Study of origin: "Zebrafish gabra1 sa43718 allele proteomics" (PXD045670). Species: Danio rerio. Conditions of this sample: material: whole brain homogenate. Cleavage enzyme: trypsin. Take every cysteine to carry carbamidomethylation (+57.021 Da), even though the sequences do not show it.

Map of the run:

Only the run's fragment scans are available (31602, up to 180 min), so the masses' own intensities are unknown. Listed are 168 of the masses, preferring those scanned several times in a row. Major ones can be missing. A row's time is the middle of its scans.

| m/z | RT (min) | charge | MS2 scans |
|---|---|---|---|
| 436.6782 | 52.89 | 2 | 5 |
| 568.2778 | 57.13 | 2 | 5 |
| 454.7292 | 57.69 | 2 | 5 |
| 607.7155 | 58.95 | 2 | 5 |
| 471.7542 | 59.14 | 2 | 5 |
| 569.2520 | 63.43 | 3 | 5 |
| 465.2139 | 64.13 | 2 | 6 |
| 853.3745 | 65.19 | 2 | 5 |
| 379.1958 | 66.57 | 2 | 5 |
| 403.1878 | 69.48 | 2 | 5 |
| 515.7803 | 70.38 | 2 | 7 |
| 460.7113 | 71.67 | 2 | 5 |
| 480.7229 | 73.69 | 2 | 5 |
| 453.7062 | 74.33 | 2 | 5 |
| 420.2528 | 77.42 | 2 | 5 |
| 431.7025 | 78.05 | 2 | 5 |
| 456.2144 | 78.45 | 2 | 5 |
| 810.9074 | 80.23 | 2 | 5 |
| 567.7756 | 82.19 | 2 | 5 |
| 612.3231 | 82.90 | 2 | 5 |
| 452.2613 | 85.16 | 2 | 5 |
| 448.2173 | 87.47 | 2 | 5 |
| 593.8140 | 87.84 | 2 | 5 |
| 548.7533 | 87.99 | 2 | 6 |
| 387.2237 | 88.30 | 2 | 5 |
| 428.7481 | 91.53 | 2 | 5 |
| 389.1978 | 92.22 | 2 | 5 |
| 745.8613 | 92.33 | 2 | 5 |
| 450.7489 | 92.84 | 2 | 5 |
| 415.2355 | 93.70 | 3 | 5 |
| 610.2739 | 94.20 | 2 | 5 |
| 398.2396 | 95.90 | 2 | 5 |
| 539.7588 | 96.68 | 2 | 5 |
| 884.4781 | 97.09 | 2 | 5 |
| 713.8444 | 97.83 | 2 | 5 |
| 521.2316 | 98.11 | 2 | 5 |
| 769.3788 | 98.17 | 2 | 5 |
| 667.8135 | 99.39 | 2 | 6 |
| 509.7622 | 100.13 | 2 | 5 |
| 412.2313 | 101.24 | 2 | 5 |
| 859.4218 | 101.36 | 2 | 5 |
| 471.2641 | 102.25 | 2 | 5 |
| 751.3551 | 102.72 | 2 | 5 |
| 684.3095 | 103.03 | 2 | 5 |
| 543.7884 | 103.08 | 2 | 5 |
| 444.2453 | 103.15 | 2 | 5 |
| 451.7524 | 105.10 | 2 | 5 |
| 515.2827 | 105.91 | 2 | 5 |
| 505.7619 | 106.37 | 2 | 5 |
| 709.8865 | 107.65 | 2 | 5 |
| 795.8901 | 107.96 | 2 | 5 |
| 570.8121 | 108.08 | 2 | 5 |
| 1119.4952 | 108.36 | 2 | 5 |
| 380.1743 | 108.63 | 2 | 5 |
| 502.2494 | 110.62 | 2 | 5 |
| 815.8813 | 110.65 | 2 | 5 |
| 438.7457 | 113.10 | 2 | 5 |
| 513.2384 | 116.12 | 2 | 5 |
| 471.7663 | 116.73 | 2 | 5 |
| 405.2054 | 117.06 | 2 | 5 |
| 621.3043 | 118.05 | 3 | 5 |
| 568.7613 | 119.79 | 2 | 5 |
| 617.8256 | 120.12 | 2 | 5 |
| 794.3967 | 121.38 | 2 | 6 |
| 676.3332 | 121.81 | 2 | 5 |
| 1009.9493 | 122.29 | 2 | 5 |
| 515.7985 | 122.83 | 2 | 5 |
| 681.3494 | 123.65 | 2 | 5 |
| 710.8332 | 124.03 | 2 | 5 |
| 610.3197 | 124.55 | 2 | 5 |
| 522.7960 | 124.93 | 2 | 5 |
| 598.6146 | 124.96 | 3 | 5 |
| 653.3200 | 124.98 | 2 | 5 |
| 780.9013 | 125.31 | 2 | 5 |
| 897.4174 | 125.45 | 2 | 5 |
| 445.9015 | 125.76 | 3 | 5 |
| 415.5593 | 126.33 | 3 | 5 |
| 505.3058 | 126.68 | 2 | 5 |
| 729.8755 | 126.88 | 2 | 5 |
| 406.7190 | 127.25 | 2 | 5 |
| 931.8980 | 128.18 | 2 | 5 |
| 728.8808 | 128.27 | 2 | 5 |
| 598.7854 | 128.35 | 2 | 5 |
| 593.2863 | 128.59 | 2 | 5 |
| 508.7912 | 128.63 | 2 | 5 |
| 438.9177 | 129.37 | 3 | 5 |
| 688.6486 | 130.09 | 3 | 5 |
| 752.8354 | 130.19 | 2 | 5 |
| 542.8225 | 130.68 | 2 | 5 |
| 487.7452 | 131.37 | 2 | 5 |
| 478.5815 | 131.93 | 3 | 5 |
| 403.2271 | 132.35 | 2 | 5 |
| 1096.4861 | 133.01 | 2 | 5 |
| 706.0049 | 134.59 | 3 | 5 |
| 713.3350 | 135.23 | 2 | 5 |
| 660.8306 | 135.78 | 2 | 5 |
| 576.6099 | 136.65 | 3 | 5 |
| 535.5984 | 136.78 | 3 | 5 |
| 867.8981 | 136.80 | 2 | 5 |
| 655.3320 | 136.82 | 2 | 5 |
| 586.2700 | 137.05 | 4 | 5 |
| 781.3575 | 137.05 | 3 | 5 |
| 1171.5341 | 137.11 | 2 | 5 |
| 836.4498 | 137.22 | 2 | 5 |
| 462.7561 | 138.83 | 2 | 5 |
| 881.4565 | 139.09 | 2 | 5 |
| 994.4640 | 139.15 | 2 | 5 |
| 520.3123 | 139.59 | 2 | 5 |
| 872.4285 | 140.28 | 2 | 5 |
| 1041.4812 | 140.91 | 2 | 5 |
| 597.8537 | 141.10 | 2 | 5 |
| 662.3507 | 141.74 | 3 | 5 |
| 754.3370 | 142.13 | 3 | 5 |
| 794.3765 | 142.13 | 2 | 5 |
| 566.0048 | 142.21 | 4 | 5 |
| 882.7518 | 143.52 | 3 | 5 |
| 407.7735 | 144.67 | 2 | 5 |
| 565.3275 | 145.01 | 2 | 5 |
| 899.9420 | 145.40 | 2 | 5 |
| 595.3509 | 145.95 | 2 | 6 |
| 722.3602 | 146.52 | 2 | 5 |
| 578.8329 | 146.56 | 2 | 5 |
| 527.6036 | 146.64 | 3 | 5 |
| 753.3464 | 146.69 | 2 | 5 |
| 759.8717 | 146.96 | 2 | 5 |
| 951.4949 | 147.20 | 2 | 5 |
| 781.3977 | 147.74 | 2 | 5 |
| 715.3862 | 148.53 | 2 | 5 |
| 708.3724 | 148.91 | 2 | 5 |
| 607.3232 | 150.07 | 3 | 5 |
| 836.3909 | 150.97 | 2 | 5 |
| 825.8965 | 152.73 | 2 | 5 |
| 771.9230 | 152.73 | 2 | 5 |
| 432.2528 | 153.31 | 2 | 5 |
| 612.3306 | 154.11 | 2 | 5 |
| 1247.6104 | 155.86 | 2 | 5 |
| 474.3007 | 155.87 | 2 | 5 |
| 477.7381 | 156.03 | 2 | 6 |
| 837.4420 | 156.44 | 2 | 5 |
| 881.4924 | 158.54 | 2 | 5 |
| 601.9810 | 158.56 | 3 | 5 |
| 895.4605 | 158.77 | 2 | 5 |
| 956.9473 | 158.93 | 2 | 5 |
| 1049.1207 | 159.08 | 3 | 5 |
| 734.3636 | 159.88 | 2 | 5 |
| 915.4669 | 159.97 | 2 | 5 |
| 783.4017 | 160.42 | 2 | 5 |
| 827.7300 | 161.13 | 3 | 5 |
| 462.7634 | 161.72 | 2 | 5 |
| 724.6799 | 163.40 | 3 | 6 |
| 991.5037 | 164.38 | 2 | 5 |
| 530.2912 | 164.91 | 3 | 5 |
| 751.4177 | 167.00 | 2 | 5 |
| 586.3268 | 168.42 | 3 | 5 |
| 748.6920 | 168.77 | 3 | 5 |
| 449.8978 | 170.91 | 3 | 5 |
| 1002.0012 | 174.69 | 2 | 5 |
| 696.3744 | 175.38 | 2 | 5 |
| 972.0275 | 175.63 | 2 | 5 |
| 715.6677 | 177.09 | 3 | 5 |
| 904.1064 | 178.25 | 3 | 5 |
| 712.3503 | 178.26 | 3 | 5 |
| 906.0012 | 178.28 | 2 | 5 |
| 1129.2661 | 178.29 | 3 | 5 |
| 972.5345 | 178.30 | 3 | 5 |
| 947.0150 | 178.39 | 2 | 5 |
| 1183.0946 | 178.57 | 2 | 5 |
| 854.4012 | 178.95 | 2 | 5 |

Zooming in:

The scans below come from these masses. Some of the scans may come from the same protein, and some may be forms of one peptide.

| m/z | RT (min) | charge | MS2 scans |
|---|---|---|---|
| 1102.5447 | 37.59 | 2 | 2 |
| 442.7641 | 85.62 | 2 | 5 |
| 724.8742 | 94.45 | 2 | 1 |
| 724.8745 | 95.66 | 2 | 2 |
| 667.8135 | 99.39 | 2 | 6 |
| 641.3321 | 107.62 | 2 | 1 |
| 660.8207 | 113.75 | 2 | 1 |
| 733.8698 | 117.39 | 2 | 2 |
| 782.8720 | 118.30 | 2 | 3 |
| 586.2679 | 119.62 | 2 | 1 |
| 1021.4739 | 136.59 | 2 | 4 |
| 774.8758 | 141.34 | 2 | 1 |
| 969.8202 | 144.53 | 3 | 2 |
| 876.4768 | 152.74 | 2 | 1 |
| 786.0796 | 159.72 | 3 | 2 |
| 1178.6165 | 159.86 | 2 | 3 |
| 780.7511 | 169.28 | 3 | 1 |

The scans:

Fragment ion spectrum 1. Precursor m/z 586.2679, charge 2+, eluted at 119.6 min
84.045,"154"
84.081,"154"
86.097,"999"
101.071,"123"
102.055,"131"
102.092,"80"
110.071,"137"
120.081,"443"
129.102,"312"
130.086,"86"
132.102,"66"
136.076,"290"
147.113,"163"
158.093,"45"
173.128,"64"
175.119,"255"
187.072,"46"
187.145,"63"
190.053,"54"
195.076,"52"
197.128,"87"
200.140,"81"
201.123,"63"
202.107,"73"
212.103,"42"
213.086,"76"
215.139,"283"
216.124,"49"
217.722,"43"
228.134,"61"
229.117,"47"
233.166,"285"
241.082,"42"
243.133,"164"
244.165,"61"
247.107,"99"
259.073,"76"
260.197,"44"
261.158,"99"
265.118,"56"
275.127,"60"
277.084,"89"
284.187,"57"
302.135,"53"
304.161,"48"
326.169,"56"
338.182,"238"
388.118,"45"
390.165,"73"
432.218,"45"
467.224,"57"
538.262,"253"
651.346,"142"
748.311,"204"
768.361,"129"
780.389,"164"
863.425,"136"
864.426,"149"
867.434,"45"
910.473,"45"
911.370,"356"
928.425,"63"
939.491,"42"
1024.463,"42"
Best match: FLYGEEEER (confidence 99%)
Fragment annotation: Imm-E-H2O = 84.045, Imm-L/I = 86.097, Imm-E = 102.055, Imm-F = 120.081, Imm-Y = 136.076, y1-NH3+ = 158.093, y1+ = 175.119, a2+ = 233.166, b2+ = 261.158, y2+ = 304.161, y6+ = 748.311, y7+ = 911.370, y8+ = 1024.463
Probably co-isolated: LEM[Oxidation]EIAEYR [z=2] - b2+ = 243.133, y2+ = 338.182, y3+ = 467.224, y4+ = 538.262, y5+ = 651.346, y6+ = 780.389

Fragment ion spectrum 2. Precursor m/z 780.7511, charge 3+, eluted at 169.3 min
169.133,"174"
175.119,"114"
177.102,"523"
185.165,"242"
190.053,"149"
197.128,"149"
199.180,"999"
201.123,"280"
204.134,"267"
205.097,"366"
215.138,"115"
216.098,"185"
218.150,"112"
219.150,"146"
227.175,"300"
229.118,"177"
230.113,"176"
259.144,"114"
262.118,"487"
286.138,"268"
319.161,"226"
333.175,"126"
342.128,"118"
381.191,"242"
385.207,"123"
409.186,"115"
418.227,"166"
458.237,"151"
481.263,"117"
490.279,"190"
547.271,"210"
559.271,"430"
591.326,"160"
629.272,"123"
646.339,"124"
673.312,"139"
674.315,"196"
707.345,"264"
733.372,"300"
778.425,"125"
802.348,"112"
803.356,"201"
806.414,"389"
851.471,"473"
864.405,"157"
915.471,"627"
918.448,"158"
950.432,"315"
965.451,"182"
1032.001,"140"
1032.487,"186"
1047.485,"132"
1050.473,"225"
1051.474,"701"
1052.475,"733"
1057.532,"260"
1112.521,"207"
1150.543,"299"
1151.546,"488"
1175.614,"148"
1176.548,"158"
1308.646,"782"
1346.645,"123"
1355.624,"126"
Best match: LISQTGPVHVPVFTMSVEVDGK (confidence 99%)
Fragment annotation: a2+ = 199.180, y2+ = 204.134, b2+ = 227.175, y3+ = 319.161, y4+ = 418.227, y5+ = 547.271, y6+ = 646.339, y7+ = 733.372, y8+ = 864.405, y9+ = 965.451, y20++ = 1057.532, y10+ = 1112.521, y12+ = 1308.646
Probably co-isolated: GFGFVTFENPEDAK [z=2] - b2+ = 205.097, y2+ = 218.150, b3+ = 262.118, y3+ = 333.175, b4+ = 409.186, y5+ = 559.271, y6+ = 673.312, y9+ = 1050.473

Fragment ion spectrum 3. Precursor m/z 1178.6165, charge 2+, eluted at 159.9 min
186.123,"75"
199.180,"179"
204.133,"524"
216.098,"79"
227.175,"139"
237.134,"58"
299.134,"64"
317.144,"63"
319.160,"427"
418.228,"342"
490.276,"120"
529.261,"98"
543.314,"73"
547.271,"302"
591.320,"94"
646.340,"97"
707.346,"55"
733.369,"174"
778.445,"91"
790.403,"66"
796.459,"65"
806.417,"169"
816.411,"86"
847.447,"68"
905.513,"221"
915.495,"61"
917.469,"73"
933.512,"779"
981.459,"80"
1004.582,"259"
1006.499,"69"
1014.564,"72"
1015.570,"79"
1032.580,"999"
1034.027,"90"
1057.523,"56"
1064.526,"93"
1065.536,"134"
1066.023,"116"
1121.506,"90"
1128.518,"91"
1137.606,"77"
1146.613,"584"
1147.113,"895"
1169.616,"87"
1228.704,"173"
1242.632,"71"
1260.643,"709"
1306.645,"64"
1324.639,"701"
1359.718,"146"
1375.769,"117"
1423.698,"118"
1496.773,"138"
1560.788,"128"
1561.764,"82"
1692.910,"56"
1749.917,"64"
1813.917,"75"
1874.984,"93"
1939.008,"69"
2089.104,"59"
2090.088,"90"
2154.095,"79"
Compared with scan 2, this peptide measures about 15.99 Da heavier. Shared peaks include scan 2's b2+, y2+, y3+, y4+, y5+, y6+ and y7+. Moved by the same mass, divided by the ion's charge: that scan's y9+ to 981.459, y10+ to 1128.518, y12+ to 1324.639, y20++ to 1065.536.
Best match: LISQTGPVHVPVFTM[Oxidation]SVEVDGK (confidence 99%)
Fragment annotation: y2-H2O+ = 186.123, a2+ = 199.180, y2+ = 204.133, int(SQ) = 216.098, b2+ = 227.175, int(VH) = 237.134, int(SQT-H2O) = 299.134, int(SQT) = 317.144, y3+ = 319.160, y4+ = 418.228, y5-H2O+ = 529.261, b5+ = 543.314, y5+ = 547.271, y6+ = 646.340, y7+ = 733.369, b8-H2O+ = 778.445, b8+ = 796.459, y8-CH4SO+ = 816.411, a9+ = 905.513, b9-H2O+ = 915.495, b9+ = 933.512, y9+ = 981.459, a10+ = 1004.582, b10-H2O+ = 1014.564, b10-H2O+ 13C = 1015.570, b10+ = 1032.580, y10-CH4SO+ = 1064.526, y20++ = 1065.536, y10+ = 1128.518, precursor-CH4SO++ = 1146.613, precursor-CH4SO++ 13C = 1147.113, precursor-H2O++ = 1169.616, b12+ = 1228.704, y12-CH4SO+ = 1260.643, y12-H2O+ = 1306.645, y12+ = 1324.639, y13-CH4SO+ = 1359.718, b13+ = 1375.769, y13+ = 1423.698, y14-CH4SO+ = 1496.773, y14+ = 1560.788, y17-CH4SO+ = 1749.917, y17+ = 1813.917, b18-CH4SO+ = 1874.984, b18+ = 1939.008

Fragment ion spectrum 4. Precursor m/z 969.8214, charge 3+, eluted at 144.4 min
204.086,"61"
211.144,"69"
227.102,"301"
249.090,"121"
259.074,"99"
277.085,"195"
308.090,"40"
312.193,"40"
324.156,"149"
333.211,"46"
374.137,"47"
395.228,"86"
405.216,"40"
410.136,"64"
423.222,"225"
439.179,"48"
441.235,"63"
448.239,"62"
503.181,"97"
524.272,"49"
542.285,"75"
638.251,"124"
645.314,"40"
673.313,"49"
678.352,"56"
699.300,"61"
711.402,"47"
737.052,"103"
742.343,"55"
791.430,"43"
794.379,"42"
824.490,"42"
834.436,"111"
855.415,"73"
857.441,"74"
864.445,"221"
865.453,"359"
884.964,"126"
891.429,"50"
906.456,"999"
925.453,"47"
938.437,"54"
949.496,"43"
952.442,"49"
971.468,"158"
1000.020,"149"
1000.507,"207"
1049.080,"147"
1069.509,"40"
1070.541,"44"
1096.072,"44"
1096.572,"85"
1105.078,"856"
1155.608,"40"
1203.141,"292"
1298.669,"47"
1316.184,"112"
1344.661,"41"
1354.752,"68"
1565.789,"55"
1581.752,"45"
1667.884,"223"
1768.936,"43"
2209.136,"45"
Best match: M[Oxidation]EPEPVPITETPTDENARQQGPILTK (confidence 90%)
Fragment annotation: a2+ = 249.090, b2-H2O+ = 259.074, b2+ = 277.085, int(PIT) = 312.193, int(PEP) = 324.156, b3+ = 374.137, int(PEPV) = 423.222, int(PITE) = 441.235, b4+ = 503.181, int(PITET) = 542.285, b6+ = 699.300, y15++ = 834.436, y16++ = 884.964, b8-H2O+ = 891.429, y17++ = 949.496, y18++ = 1000.020, y20-H2O++ = 1096.072, y20-NH3++ = 1096.572, y20++ = 1105.078, y22++ = 1203.141, y24++ = 1316.184, y12+ = 1354.752, y15+ = 1667.884, y16+ = 1768.936, y20+ = 2209.136

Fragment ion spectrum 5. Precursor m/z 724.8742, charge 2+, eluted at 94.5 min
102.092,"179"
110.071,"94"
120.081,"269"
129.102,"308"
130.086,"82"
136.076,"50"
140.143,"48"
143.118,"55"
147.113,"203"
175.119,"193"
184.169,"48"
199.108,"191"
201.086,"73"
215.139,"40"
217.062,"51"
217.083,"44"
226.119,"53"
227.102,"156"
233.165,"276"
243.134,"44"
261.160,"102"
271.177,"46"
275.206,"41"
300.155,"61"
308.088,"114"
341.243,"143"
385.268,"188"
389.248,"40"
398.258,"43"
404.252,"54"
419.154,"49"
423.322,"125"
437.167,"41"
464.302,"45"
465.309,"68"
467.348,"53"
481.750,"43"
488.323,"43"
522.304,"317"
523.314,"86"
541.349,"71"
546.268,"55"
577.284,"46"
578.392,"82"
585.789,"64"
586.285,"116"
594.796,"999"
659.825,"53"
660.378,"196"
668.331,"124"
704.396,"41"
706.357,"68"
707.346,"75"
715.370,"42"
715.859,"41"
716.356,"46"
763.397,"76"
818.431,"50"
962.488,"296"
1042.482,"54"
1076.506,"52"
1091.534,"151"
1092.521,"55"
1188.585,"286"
Best match: LFPEGSNSEVNKK (confidence 99%)
Fragment annotation: Imm-F = 120.081, y1-H2O+ = 129.102, y1-NH3+ = 130.086, y1+ = 147.113, int(PE-CO) = 199.108, int(SE) = 217.083, int(PE) = 227.102, a2+ = 233.165, b2+ = 261.160, y2+ = 275.206, y3+ = 389.248, y9++ = 481.750, y4+ = 488.323, y10++ = 546.268, y11-H2O++ = 585.789, y11-NH3++ = 586.285, y11++ = 594.796, y12-NH3++ = 659.825, y12++ = 668.331, y6+ = 704.396, precursor-H2O++ = 715.859, precursor-NH3++ = 716.356, y7+ = 818.431, y9+ = 962.488, b10-H2O+ = 1042.482, y10+ = 1091.534, y11+ = 1188.585

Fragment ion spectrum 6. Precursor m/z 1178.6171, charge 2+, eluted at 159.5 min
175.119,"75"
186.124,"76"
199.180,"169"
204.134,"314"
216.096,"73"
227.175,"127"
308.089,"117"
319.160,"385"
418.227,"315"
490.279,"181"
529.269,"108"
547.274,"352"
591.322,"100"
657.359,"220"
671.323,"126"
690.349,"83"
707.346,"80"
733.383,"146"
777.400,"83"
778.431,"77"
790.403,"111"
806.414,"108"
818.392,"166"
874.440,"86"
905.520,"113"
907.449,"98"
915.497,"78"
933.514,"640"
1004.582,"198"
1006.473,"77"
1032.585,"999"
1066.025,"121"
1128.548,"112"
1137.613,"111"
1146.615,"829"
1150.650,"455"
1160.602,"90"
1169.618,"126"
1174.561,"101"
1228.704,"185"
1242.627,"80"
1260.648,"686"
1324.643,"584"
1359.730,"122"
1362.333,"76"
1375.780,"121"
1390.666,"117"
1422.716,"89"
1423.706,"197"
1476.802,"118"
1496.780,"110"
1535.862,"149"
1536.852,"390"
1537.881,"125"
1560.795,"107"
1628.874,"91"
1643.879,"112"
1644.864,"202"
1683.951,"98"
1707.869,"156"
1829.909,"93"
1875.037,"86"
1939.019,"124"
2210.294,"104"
Same precursor as scan 3 and at about the same time. Recurring here: scan 3's y2+, y3+, y4+, y5+, y7+, y12+, y13+ and y14+.
Best match: LISQTGPVHVPVFTM[Oxidation]SVEVDGK (confidence 99%)
Fragment annotation: y2-H2O+ = 186.124, a2+ = 199.180, y2+ = 204.134, int(SQ) = 216.096, b2+ = 227.175, y3+ = 319.160, y4+ = 418.227, y5-H2O+ = 529.269, y5+ = 547.274, y7+ = 733.383, b8-H2O+ = 778.431, a9+ = 905.520, y17++ = 907.449, b9-H2O+ = 915.497, b9+ = 933.514, a10+ = 1004.582, b10+ = 1032.585, precursor-CH4SO++ = 1146.615, precursor-H2O++ = 1169.618, b12+ = 1228.704, y12-CH4SO+ = 1260.648, y12+ = 1324.643, b13+ = 1375.780, y13+ = 1423.706, b14+ = 1476.802, y14-CH4SO+ = 1496.780, y14+ = 1560.795, b18+ = 1939.019

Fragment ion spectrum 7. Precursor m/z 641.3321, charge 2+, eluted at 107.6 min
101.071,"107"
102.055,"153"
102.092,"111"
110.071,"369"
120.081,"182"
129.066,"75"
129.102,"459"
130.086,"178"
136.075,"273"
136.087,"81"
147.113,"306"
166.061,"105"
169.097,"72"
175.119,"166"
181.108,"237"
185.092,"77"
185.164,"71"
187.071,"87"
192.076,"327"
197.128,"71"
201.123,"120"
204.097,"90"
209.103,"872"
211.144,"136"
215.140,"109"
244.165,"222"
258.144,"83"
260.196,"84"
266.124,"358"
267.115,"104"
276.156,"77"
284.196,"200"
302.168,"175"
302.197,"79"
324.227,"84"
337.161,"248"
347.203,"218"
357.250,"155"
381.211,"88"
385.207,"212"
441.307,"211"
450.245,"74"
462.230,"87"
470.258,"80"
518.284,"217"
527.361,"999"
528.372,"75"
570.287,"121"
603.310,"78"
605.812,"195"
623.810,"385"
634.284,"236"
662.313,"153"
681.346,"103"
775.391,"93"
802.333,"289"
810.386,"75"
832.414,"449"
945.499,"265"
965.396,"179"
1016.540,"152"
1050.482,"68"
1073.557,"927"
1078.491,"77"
Best match: AHGALGLAEDTAR (confidence 99%)
Fragment annotation: Imm-E = 102.055, Imm-H = 110.071, y1+ = 175.119, a2+ = 181.108, b2+ = 209.103, b3+ = 266.124, int(LGL) = 284.196, b4+ = 337.161, y3+ = 347.203, b5+ = 450.245, y4+ = 462.230, y12++ = 605.812, y6+ = 662.313, y7+ = 775.391, y8+ = 832.414, y9+ = 945.499, y10+ = 1016.540, y11+ = 1073.557

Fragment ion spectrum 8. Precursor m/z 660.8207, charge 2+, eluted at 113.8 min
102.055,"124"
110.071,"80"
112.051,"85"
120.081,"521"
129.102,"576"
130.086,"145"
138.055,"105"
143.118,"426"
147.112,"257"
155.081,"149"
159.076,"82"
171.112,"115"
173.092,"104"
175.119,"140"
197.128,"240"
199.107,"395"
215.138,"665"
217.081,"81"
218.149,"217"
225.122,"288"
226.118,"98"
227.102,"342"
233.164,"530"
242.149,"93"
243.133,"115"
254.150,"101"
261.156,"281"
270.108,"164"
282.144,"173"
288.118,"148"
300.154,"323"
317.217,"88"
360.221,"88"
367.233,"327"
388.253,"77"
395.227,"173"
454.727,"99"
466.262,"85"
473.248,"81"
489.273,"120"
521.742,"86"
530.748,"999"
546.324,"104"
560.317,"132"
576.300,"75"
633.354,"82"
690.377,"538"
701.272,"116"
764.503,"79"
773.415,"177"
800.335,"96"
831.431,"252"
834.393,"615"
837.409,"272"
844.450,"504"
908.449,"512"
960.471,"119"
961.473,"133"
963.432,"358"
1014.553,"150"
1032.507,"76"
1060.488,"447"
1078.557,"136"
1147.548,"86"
Compared with scan 5, the neutral mass is about 128.11 Da lighter. Shared peaks include scan 5's b2+ and y1+. Shifted by that mass, divided by the ion's charge: that scan's y4+ to 360.221 (y3+ here), y6+ to 576.300 (y5+ here), y9+ to 834.393 (y8+ here), y10+ to 963.432 (y9+ here), y11++ to 530.748 (y10++ here).
Best match: LFPEGSNSEVNK (confidence 90%)
Fragment annotation: Imm-E = 102.055, Imm-F = 120.081, y1-H2O+ = 129.102, y1-NH3+ = 130.086, y1+ = 147.112, a2+ = 233.164, b2+ = 261.156, y3+ = 360.221, y4+ = 489.273, y10-H2O++ = 521.742, y10++ = 530.748, y5+ = 576.300, y8+ = 834.393, y9+ = 963.432, b10+ = 1060.488

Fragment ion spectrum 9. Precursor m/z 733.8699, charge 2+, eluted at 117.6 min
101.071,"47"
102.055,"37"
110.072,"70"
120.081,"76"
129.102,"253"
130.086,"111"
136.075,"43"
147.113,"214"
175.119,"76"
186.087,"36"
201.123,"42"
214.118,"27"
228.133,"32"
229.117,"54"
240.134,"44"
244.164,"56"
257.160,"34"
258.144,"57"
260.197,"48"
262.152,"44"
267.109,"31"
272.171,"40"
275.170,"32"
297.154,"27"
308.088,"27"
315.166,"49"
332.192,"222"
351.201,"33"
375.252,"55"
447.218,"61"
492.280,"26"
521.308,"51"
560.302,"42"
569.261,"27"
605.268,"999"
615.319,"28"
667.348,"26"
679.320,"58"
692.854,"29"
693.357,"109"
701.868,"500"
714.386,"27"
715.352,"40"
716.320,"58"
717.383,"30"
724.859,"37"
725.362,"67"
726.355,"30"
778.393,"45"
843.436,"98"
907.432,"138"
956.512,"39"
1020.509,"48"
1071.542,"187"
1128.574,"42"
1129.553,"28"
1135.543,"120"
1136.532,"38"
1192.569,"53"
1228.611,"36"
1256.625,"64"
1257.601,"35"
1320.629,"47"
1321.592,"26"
Best match: RFVM[Oxidation]EVEIDGQK (confidence 99%)
Fragment annotation: Imm-Q = 101.071, Imm-E = 102.055, Imm-F = 120.081, y1-H2O+ = 129.102, y1-NH3+ = 130.086, y1+ = 147.113, y2-H2O+ = 257.160, y2-NH3+ = 258.144, y2+ = 275.170, y3-NH3+ = 315.166, y3+ = 332.192, a3+ = 375.252, y4+ = 447.218, y5+ = 560.302, b5-CH4SO+ = 615.319, b5+ = 679.320, precursor-CH4SO++ = 701.868, precursor-H2O++ = 724.859, precursor-NH3++ = 725.362, b6+ = 778.393, b7-CH4SO+ = 843.436, b7+ = 907.432, b8-CH4SO+ = 956.512, b8+ = 1020.509, b9-CH4SO+ = 1071.542, b9+ = 1135.543, b10+ = 1192.569, b11-CH4SO+ = 1256.625, b11+ = 1320.629

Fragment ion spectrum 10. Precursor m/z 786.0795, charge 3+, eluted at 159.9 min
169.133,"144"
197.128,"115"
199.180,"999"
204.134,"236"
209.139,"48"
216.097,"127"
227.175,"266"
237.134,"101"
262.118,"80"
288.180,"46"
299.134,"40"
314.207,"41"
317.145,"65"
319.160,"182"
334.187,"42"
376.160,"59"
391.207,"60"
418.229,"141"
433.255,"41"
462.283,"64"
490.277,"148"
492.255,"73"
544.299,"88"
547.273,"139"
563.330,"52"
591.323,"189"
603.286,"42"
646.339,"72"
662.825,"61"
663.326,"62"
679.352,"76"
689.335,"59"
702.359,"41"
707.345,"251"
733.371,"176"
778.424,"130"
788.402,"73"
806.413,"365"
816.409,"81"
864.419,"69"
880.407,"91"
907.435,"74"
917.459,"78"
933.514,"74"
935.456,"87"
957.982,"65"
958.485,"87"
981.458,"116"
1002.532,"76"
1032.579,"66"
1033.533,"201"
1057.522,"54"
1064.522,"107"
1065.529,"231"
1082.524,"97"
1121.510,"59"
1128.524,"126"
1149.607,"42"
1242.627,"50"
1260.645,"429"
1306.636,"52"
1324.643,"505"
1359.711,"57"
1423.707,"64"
The same neutral mass as scan 3, at another charge and at about the same time. Shared peaks include that scan's y5+, y6+, y7+, y9+, y10+, y12+, y13+ and y20++.
Best match: LISQTGPVHVPVFTM[Oxidation]SVEVDGK (confidence 99%)
Fragment annotation: int(PV-CO) = 169.133, int(PV) = 197.128, a2+ = 199.180, y2+ = 204.134, int(VH-CO) = 209.139, int(SQ) = 216.097, b2+ = 227.175, int(VH) = 237.134, int(SQT-H2O) = 299.134, b3+ = 314.207, int(SQT) = 317.145, y3+ = 319.160, int(PVH) = 334.187, int(GPVH) = 391.207, y4+ = 418.229, int(PVHV) = 433.255, y5+ = 547.273, y6+ = 646.339, y12++ = 662.825, y12++ 13C = 663.326, y7+ = 733.371, y8-CH4SO+ = 816.409, y8+ = 880.407, y9-CH4SO+ = 917.459, b9+ = 933.514, y18++ = 957.982, y18++ 13C = 958.485, y9+ = 981.458, b10+ = 1032.579, y20-CH4SO++ = 1033.533, y10-CH4SO+ = 1064.522, y20++ = 1065.529, y10+ = 1128.524, y12-CH4SO+ = 1260.645, y12-H2O+ = 1306.636, y12+ = 1324.643, y13-CH4SO+ = 1359.711, y13+ = 1423.707

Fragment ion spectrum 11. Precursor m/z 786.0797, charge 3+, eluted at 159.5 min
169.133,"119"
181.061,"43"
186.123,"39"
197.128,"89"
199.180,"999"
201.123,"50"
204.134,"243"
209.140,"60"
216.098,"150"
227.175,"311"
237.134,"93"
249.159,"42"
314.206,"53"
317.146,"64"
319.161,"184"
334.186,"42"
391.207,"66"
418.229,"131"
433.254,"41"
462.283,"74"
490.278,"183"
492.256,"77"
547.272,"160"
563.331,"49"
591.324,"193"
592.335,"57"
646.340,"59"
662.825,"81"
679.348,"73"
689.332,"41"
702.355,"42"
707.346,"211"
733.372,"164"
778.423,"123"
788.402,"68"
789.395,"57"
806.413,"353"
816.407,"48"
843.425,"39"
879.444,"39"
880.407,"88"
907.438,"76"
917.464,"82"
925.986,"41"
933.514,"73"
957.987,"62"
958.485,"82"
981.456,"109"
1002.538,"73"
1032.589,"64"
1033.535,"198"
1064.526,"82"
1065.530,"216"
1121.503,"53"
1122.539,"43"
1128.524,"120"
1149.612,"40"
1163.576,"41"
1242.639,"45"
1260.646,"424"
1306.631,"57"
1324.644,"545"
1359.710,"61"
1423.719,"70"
The same precursor as scan 10 and at about the same time. Recurring here: that scan's y8+, y9+, y10+, y12+, y12++, y13+, y18++ and y20++.
Best match: LISQTGPVHVPVFTM[Oxidation]SVEVDGK (confidence 99%)
Fragment annotation: int(PV-CO) = 169.133, y2-H2O+ = 186.123, int(PV) = 197.128, a2+ = 199.180, int(IS) = 201.123, y2+ = 204.134, int(VH-CO) = 209.140, int(SQ) = 216.098, b2+ = 227.175, int(VH) = 237.134, b3+ = 314.206, int(SQT) = 317.146, y3+ = 319.161, int(PVH) = 334.186, int(GPVH) = 391.207, y4+ = 418.229, int(PVHV) = 433.254, y5+ = 547.272, y6+ = 646.340, y12++ = 662.825, y7+ = 733.372, y8-CH4SO+ = 816.407, y8+ = 880.407, y18-CH4SO++ = 925.986, b9+ = 933.514, y18++ = 957.987, y18++ 13C = 958.485, y9+ = 981.456, b10+ = 1032.589, y20-CH4SO++ = 1033.535, y10-CH4SO+ = 1064.526, y20++ = 1065.530, y10+ = 1128.524, y12-CH4SO+ = 1260.646, y12-H2O+ = 1306.631, y12+ = 1324.644, y13-CH4SO+ = 1359.710, y13+ = 1423.719

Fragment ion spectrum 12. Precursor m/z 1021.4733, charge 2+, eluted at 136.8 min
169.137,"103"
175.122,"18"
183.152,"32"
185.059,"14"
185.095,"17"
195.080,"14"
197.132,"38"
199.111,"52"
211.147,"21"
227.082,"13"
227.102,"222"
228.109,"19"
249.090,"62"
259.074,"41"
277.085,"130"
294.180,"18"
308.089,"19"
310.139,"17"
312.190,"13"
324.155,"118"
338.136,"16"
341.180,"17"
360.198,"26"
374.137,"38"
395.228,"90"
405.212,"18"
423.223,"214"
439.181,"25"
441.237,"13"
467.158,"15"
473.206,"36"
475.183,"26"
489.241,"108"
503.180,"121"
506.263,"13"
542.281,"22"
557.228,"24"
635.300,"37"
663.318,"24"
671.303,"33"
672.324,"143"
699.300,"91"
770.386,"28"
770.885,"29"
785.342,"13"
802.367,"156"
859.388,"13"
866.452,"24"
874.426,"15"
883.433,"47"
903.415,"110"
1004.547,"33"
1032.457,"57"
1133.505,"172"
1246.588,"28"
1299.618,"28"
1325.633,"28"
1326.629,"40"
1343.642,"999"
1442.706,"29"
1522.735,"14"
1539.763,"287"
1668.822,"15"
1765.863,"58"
Against scan 4, this peptide measures about 865.51 Da lighter. Shared peaks include scan 4's b2+, b3+, b4+ and b6+. Shifted by that mass, divided by the ion's charge: scan 4's y12+ to 489.241 (y4+ here), y15+ to 802.367 (y7+ here), y16+ to 903.415 (y8+ here), y20+ to 1343.642 (y12+ here), y20++ to 672.324 (y12++ here).
Best match: M[Oxidation]EPEPVPITETPTDENAR (confidence 99%)
Fragment annotation: int(EP) = 227.102, a2+ = 249.090, b2-H2O+ = 259.074, b2+ = 277.085, int(PVP) = 294.180, b3-CH4SO+ = 310.139, int(PIT) = 312.190, int(PEP) = 324.155, y3+ = 360.198, b3+ = 374.137, int(PEPV) = 423.223, b4-CH4SO+ = 439.181, a4+ = 475.183, y4+ = 489.241, b4+ = 503.180, int(PITET) = 542.281, b6-CH4SO+ = 635.300, y12-H2O++ = 663.318, a6+ = 671.303, y12++ = 672.324, b6+ = 699.300, y14++ = 770.386, y14++ 13C = 770.885, y7-NH3+ = 785.342, y7+ = 802.367, y16-H2O++ = 874.426, y16++ = 883.433, y8+ = 903.415, y9+ = 1032.457, y10+ = 1133.505, y11+ = 1246.588, y12-H2O+ = 1325.633, y12-H2O+ 13C = 1326.629, y12+ = 1343.642, y13+ = 1442.706, y14-NH3+ = 1522.735, y14+ = 1539.763, y16+ = 1765.863

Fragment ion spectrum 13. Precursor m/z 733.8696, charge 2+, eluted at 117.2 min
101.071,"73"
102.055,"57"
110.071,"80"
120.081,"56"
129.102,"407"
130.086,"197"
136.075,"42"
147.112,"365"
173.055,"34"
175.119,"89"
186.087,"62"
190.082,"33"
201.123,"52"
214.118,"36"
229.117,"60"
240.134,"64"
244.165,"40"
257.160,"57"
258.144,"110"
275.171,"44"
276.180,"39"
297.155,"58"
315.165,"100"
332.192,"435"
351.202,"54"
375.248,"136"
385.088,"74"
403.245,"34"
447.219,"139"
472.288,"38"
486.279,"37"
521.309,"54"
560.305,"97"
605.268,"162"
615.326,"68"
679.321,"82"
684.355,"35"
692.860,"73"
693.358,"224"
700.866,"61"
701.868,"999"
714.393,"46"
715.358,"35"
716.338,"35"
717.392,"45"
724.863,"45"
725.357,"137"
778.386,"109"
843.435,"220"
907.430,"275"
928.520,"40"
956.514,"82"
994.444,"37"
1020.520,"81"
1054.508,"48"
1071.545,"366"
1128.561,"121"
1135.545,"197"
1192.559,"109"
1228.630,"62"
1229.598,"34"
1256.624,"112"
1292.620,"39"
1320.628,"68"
Same precursor as scan 9 and at about the same time. Recurring here: scan 9's b9+, b10+, b11+, y1+, y2+, y3+, y4+ and y5+.
Best match: RFVM[Oxidation]EVEIDGQK (confidence 99%)
Fragment annotation: Imm-Q = 101.071, Imm-E = 102.055, Imm-F = 120.081, y1-H2O+ = 129.102, y1-NH3+ = 130.086, y1+ = 147.112, y2-H2O+ = 257.160, y2-NH3+ = 258.144, y2+ = 275.171, a2+ = 276.180, y3-NH3+ = 315.165, y3+ = 332.192, a3+ = 375.248, b3+ = 403.245, y4+ = 447.219, b4-CH4SO+ = 486.279, y5+ = 560.305, b5-CH4SO+ = 615.326, b5+ = 679.321, precursor-CH4SO++ = 701.868, b6-CH4SO+ = 714.393, precursor-H2O++ = 724.863, precursor-NH3++ = 725.357, b6+ = 778.386, b7-CH4SO+ = 843.435, b7+ = 907.430, b8-CH4SO+ = 956.514, b8+ = 1020.520, b9-CH4SO+ = 1071.545, b10-CH4SO+ = 1128.561, b9+ = 1135.545, b10+ = 1192.559, b11-CH4SO+ = 1256.624, y11-H2O+ = 1292.620, b11+ = 1320.628

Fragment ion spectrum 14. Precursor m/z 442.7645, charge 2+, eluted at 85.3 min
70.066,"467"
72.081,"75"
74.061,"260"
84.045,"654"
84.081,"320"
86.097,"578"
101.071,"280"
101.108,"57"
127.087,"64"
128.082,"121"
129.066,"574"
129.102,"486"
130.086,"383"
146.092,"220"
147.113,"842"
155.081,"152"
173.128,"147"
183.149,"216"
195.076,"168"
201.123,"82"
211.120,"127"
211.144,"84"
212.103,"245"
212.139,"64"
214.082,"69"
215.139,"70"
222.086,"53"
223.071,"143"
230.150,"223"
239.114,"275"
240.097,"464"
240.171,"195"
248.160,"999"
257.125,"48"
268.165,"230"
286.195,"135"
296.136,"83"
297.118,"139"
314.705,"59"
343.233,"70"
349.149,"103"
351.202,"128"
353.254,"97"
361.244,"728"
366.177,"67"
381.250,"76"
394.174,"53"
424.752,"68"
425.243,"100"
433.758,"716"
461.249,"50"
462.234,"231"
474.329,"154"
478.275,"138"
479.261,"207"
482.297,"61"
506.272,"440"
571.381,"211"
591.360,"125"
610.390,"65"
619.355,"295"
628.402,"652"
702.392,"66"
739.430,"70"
Best match: QQGPILTK (confidence 99%)
Fragment annotation: Imm-P = 70.066, Imm-T = 74.061, Imm-Q-NH3 = 84.045, Imm-K-NH3 = 84.081, Imm-L/I = 86.097, a1+ = 101.071, Imm-K = 101.108, int(GP-CO) = 127.087, y1-H2O+ = 129.102, y1-NH3+ = 130.086, y1+ = 147.113, int(GP) = 155.081, int(PI-CO) = 183.149, int(PI) = 211.144, int(LT) = 215.139, y2-H2O+ = 230.150, b2-H2O+ = 239.114, b2-NH3+ = 240.097, y2+ = 248.160, b2+ = 257.125, int(GPI) = 268.165, y5++ = 286.195, b3-H2O+ = 296.136, b3-NH3+ = 297.118, y6++ = 314.705, y3-H2O+ = 343.233, y3+ = 361.244, int(GPIL) = 381.250, b4-NH3+ = 394.174, precursor-H2O++ = 433.758, y4+ = 474.329, b5-H2O+ = 506.272, y5+ = 571.381, y6-H2O+ = 610.390, b6-H2O+ = 619.355, y6+ = 628.402, y7-NH3+ = 739.430

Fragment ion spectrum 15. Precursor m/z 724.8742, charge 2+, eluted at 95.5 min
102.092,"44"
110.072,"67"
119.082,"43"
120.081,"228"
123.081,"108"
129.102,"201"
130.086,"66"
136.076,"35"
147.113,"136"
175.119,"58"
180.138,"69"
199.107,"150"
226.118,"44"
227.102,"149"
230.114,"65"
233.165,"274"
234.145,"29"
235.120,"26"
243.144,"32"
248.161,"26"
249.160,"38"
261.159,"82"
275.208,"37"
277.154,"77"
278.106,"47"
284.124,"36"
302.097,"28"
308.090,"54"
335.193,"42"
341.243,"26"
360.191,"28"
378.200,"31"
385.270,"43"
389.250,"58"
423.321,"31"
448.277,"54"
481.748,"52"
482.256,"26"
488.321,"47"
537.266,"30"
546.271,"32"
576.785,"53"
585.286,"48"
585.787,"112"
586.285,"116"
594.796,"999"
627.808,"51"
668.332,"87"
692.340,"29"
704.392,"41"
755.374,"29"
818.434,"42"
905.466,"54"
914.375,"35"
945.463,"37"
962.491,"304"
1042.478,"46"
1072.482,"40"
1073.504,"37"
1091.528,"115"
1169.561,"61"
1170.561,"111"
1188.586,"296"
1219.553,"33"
The same precursor as scan 5. Recurring here: that scan's y7+, y9+, y9++, y10+, y10++, y11+, y11++ and y12++.
Best match: LFPEGSNSEVNKK (confidence 99%)
Fragment annotation: Imm-F = 120.081, y1-H2O+ = 129.102, y1-NH3+ = 130.086, y1+ = 147.113, int(PE-CO) = 199.107, int(PE) = 227.102, a2+ = 233.165, int(NK) = 243.144, b2+ = 261.159, y2+ = 275.208, int(PEG) = 284.124, y3+ = 389.250, y9++ = 481.748, y4+ = 488.321, y10-H2O++ = 537.266, y10++ = 546.271, y11-H2O++ = 585.787, y11-NH3++ = 586.285, y11++ = 594.796, y12++ = 668.332, y6+ = 704.392, y7+ = 818.434, y8+ = 905.466, y9-NH3+ = 945.463, y9+ = 962.491, b10-H2O+ = 1042.478, y10+ = 1091.528, y11-H2O+ = 1170.561, y11+ = 1188.586

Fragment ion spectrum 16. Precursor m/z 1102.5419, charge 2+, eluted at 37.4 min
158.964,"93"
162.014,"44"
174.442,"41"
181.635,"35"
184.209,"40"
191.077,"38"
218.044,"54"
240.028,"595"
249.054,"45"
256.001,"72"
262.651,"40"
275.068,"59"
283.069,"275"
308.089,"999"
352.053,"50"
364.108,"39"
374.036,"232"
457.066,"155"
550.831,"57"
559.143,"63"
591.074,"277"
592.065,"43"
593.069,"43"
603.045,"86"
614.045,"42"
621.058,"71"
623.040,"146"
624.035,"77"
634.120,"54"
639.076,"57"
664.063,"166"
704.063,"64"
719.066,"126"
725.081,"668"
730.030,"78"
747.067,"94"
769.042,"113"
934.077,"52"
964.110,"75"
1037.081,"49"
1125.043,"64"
Best match: AMEILGNLSKVEDNGVLICE (confidence 60%) / VDLEEWEHVTCM[Oxidation]KTVALK (confidence 5%)
The evidence is split between these peptides.
Fragment annotation for the first candidate: y2+ = 308.089

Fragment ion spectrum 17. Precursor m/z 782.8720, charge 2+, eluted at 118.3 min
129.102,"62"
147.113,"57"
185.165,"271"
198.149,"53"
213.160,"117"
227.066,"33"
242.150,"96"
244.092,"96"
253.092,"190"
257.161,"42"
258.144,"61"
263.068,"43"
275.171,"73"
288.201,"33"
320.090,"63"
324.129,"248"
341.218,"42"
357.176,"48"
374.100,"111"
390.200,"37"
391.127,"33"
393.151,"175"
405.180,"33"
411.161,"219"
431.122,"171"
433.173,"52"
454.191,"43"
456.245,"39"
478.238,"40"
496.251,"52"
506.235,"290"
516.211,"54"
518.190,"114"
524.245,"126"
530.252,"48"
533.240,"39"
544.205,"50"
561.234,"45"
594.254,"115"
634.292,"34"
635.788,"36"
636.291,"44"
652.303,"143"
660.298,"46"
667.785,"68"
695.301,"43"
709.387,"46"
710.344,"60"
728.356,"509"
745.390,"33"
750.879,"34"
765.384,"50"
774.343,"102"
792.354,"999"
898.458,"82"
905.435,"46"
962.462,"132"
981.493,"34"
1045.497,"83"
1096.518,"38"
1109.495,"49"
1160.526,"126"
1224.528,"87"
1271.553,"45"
Best match: VLQDM[Oxidation]GLPTGM[Oxidation]DQK (confidence 99%)
Fragment annotation: y1-H2O+ = 129.102, y1+ = 147.113, a2+ = 185.165, b2+ = 213.160, y2-H2O+ = 257.161, y2-NH3+ = 258.144, y2+ = 275.171, int(DM[Oxidation]G) = 320.090, b3+ = 341.218, int(LQD) = 357.176, y3+ = 390.200, int(QDM[Oxidation]) = 391.127, int(DM[Oxidation]GL) = 433.173, b4+ = 456.245, int(PTGM[Oxidation]D) = 518.190, y5+ = 594.254, b6+ = 660.298, y12-H2O++ = 667.785, y6+ = 695.301, b7-CH4SO+ = 709.387, y7-CH4SO+ = 728.356, y7+ = 792.354, y9-CH4SO+ = 898.458, y8+ = 905.435, y9+ = 962.462, y10-CH4SO+ = 1045.497, y10+ = 1109.495, y11-CH4SO+ = 1160.526, y11+ = 1224.528

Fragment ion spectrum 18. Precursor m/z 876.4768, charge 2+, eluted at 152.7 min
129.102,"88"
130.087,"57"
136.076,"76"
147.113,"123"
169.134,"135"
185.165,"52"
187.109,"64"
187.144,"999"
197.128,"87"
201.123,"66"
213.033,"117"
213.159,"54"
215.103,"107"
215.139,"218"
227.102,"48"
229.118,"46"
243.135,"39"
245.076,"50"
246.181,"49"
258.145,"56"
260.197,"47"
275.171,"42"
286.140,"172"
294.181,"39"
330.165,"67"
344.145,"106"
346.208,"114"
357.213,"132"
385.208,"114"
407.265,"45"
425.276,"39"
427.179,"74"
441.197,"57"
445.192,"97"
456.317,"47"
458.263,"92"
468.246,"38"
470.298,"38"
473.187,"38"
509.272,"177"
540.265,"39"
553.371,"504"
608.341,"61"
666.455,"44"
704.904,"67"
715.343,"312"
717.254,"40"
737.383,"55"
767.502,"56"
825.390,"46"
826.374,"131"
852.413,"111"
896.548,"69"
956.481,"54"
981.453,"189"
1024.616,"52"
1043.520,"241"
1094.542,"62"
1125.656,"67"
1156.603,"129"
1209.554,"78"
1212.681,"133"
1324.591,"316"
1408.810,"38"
Best match: VDEPVSTQETLPPVIK (confidence 99%)
Fragment annotation: y1-H2O+ = 129.102, y1-NH3+ = 130.087, y1+ = 147.113, a2+ = 187.109, b2+ = 215.103, y2+ = 260.197, int(PPV) = 294.181, b3+ = 344.145, int(PVST) = 385.208, int(LPPV) = 407.265, b4+ = 441.197, y4+ = 456.317, b5+ = 540.265, y5+ = 553.371, y6+ = 666.455, y13++ = 704.904, y7+ = 767.502, y8+ = 896.548, y10+ = 1125.656, y11+ = 1212.681, y13+ = 1408.810

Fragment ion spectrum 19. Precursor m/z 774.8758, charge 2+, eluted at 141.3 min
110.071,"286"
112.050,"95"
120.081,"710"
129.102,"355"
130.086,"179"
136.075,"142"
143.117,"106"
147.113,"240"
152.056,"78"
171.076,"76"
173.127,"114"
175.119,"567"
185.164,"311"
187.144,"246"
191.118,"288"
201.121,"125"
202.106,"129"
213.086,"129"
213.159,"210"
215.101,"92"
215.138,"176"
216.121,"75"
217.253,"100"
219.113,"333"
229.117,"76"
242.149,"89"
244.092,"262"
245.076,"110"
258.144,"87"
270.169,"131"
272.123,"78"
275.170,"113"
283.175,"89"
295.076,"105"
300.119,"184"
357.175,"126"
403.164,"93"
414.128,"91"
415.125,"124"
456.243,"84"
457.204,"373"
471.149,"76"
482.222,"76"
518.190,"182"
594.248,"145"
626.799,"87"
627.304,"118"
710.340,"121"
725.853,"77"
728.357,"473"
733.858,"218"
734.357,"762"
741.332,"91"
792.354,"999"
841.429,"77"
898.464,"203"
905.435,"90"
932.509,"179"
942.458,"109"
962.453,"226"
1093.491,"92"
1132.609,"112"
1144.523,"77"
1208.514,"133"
Compared with scan 17, this peptide measures about 15.99 Da lighter. Shared peaks include scan 17's b2+, b4+, y1+, y2+, y5+, y7+, y8+ and y9+. Moved by the same mass: that scan's y10+ to 1093.491, y11+ to 1208.514.
Best match: VLQDMGLPTGM[Oxidation]DQK (confidence 99%)
Fragment annotation: y1-H2O+ = 129.102, y1-NH3+ = 130.086, y1+ = 147.113, a2+ = 185.164, b2+ = 213.159, y2-NH3+ = 258.144, y2+ = 275.170, int(LQD) = 357.175, int(PTGM[Oxidation]) = 403.164, b4+ = 456.243, int(PTGM[Oxidation]D) = 518.190, y5+ = 594.248, y7-CH4SO+ = 728.357, y7+ = 792.354, y8+ = 905.435, y9+ = 962.453, y10+ = 1093.491, y11-CH4SO+ = 1144.523, y11+ = 1208.514

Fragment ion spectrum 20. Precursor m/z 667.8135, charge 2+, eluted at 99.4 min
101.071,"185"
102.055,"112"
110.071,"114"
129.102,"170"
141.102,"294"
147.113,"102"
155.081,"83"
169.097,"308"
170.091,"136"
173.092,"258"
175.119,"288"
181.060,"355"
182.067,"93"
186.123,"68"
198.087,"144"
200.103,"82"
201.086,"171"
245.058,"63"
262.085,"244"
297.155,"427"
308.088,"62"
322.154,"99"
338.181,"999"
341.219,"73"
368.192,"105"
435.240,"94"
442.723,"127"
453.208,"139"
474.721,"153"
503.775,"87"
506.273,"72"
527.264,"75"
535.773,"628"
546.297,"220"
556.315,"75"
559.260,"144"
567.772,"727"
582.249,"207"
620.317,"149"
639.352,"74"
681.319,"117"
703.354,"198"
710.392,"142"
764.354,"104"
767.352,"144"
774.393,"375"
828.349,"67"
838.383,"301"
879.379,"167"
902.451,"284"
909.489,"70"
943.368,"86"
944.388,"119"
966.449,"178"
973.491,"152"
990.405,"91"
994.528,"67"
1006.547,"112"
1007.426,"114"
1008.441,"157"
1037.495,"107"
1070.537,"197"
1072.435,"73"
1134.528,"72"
Best match: AEPAQAM[Oxidation]NALM[Oxidation]R (confidence 99%)
Fragment annotation: Imm-Q = 101.071, Imm-E = 102.055, a2+ = 173.092, y1+ = 175.119, b2+ = 201.086, int(PAQ) = 297.155, y2+ = 322.154, int(PAQA) = 368.192, y3+ = 435.240, y4+ = 506.273, y10-CH4SO++ = 535.773, y5-CH4SO+ = 556.315, y10-NH3++ = 559.260, y10++ = 567.772, y5+ = 620.317, y6-CH4SO+ = 703.354, y6+ = 767.352, y7-CH4SO+ = 774.393, y7+ = 838.383, y8-CH4SO+ = 902.451, y8+ = 966.449, y9-CH4SO+ = 973.491, y9+ = 1037.495, y10-CH4SO+ = 1070.537, y10+ = 1134.528

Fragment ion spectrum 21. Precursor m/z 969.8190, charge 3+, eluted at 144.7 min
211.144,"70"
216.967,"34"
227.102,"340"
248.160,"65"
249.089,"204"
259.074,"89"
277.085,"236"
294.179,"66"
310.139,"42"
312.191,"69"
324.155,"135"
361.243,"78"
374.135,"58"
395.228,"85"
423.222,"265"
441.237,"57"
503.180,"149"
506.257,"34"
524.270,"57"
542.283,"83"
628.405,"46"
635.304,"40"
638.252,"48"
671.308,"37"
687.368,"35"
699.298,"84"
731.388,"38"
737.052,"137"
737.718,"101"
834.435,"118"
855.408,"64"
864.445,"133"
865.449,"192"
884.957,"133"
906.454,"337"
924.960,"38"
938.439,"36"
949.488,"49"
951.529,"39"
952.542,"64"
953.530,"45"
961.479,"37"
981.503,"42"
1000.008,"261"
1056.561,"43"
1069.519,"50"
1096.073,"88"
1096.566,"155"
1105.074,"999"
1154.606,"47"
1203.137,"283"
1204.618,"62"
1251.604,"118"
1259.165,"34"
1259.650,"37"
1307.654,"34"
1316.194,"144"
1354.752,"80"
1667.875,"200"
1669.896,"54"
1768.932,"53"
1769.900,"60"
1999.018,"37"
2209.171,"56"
The same precursor as scan 4 and at about the same time. Recurring here: scan 4's y16+, y16++, y17++, y18++, y20+, y20++, y22++ and y24++.
Best match: M[Oxidation]EPEPVPITETPTDENARQQGPILTK (confidence 99%)
Fragment annotation: int(PI) = 211.144, int(EP) = 227.102, y2+ = 248.160, a2+ = 249.089, b2-H2O+ = 259.074, b2+ = 277.085, int(PVP) = 294.179, b3-CH4SO+ = 310.139, int(PIT) = 312.191, int(PEP) = 324.155, y3+ = 361.243, b3+ = 374.135, int(PEPV) = 423.222, int(PITE) = 441.237, b4+ = 503.180, int(PITET) = 542.283, y6+ = 628.405, b6-CH4SO+ = 635.304, a6+ = 671.308, b6+ = 699.298, y15++ = 834.435, y16++ = 884.957, y17++ = 949.488, y18++ = 1000.008, y19++ = 1056.561, y20-H2O++ = 1096.073, y20-NH3++ = 1096.566, y20++ = 1105.074, y21++ = 1154.606, y22++ = 1203.137, y23-NH3++ = 1259.165, y24-NH3++ = 1307.654, y24++ = 1316.194, y12+ = 1354.752, y15+ = 1667.875, y16+ = 1768.932, y18+ = 1999.018, y20+ = 2209.171

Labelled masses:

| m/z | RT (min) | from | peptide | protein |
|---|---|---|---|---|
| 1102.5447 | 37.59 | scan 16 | AMEILGNLSKVEDNGVLICE (uncertain) | arid2, if the peptide is right |
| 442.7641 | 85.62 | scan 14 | QQGPILTK | ilf3 |
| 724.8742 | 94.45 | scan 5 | LFPEGSNSEVNKK | ilf3 |
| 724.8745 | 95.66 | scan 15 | LFPEGSNSEVNKK | ilf3 |
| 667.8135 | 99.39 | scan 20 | AEPAQAM[Oxidation]NALM[Oxidation]R | ilf3 |
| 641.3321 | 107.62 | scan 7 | AHGALGLAEDTAR | arid2 |
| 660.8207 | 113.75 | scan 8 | LFPEGSNSEVNK | ilf3 |
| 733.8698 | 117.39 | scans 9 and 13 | RFVM[Oxidation]EVEIDGQK | ilf3 |
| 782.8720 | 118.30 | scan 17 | VLQDM[Oxidation]GLPTGM[Oxidation]DQK | ilf3 |
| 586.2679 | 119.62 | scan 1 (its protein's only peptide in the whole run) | FLYGEEEER | si:ch211-195b21.5 (rests on one peptide) |
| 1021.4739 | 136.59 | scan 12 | M[Oxidation]EPEPVPITETPTDENAR | ilf3 |
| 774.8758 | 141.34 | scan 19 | VLQDMGLPTGM[Oxidation]DQK | ilf3 |
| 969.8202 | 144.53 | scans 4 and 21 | M[Oxidation]EPEPVPITETPTDENARQQGPILTK | ilf3 |
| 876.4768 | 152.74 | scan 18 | VDEPVSTQETLPPVIK | ilf3 |
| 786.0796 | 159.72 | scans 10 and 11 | LISQTGPVHVPVFTM[Oxidation]SVEVDGK | ilf3 |
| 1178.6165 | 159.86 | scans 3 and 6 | LISQTGPVHVPVFTM[Oxidation]SVEVDGK | ilf3 |
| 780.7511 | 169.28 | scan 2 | LISQTGPVHVPVFTMSVEVDGK | ilf3 |

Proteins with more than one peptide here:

- Scans 2, 3, 4, 5, 6, 8, 9, 10, 11, 12, 13, 14, 15, 17, 18, 19, 20 and 21: 10 peptides of Interleukin enhancer-binding factor 3 homolog (ilf3, Q6NXA4). These scans cover residues 401-412, 424-445, 465-478, 485-526, 557-568 and 591-603 of its 833 residues.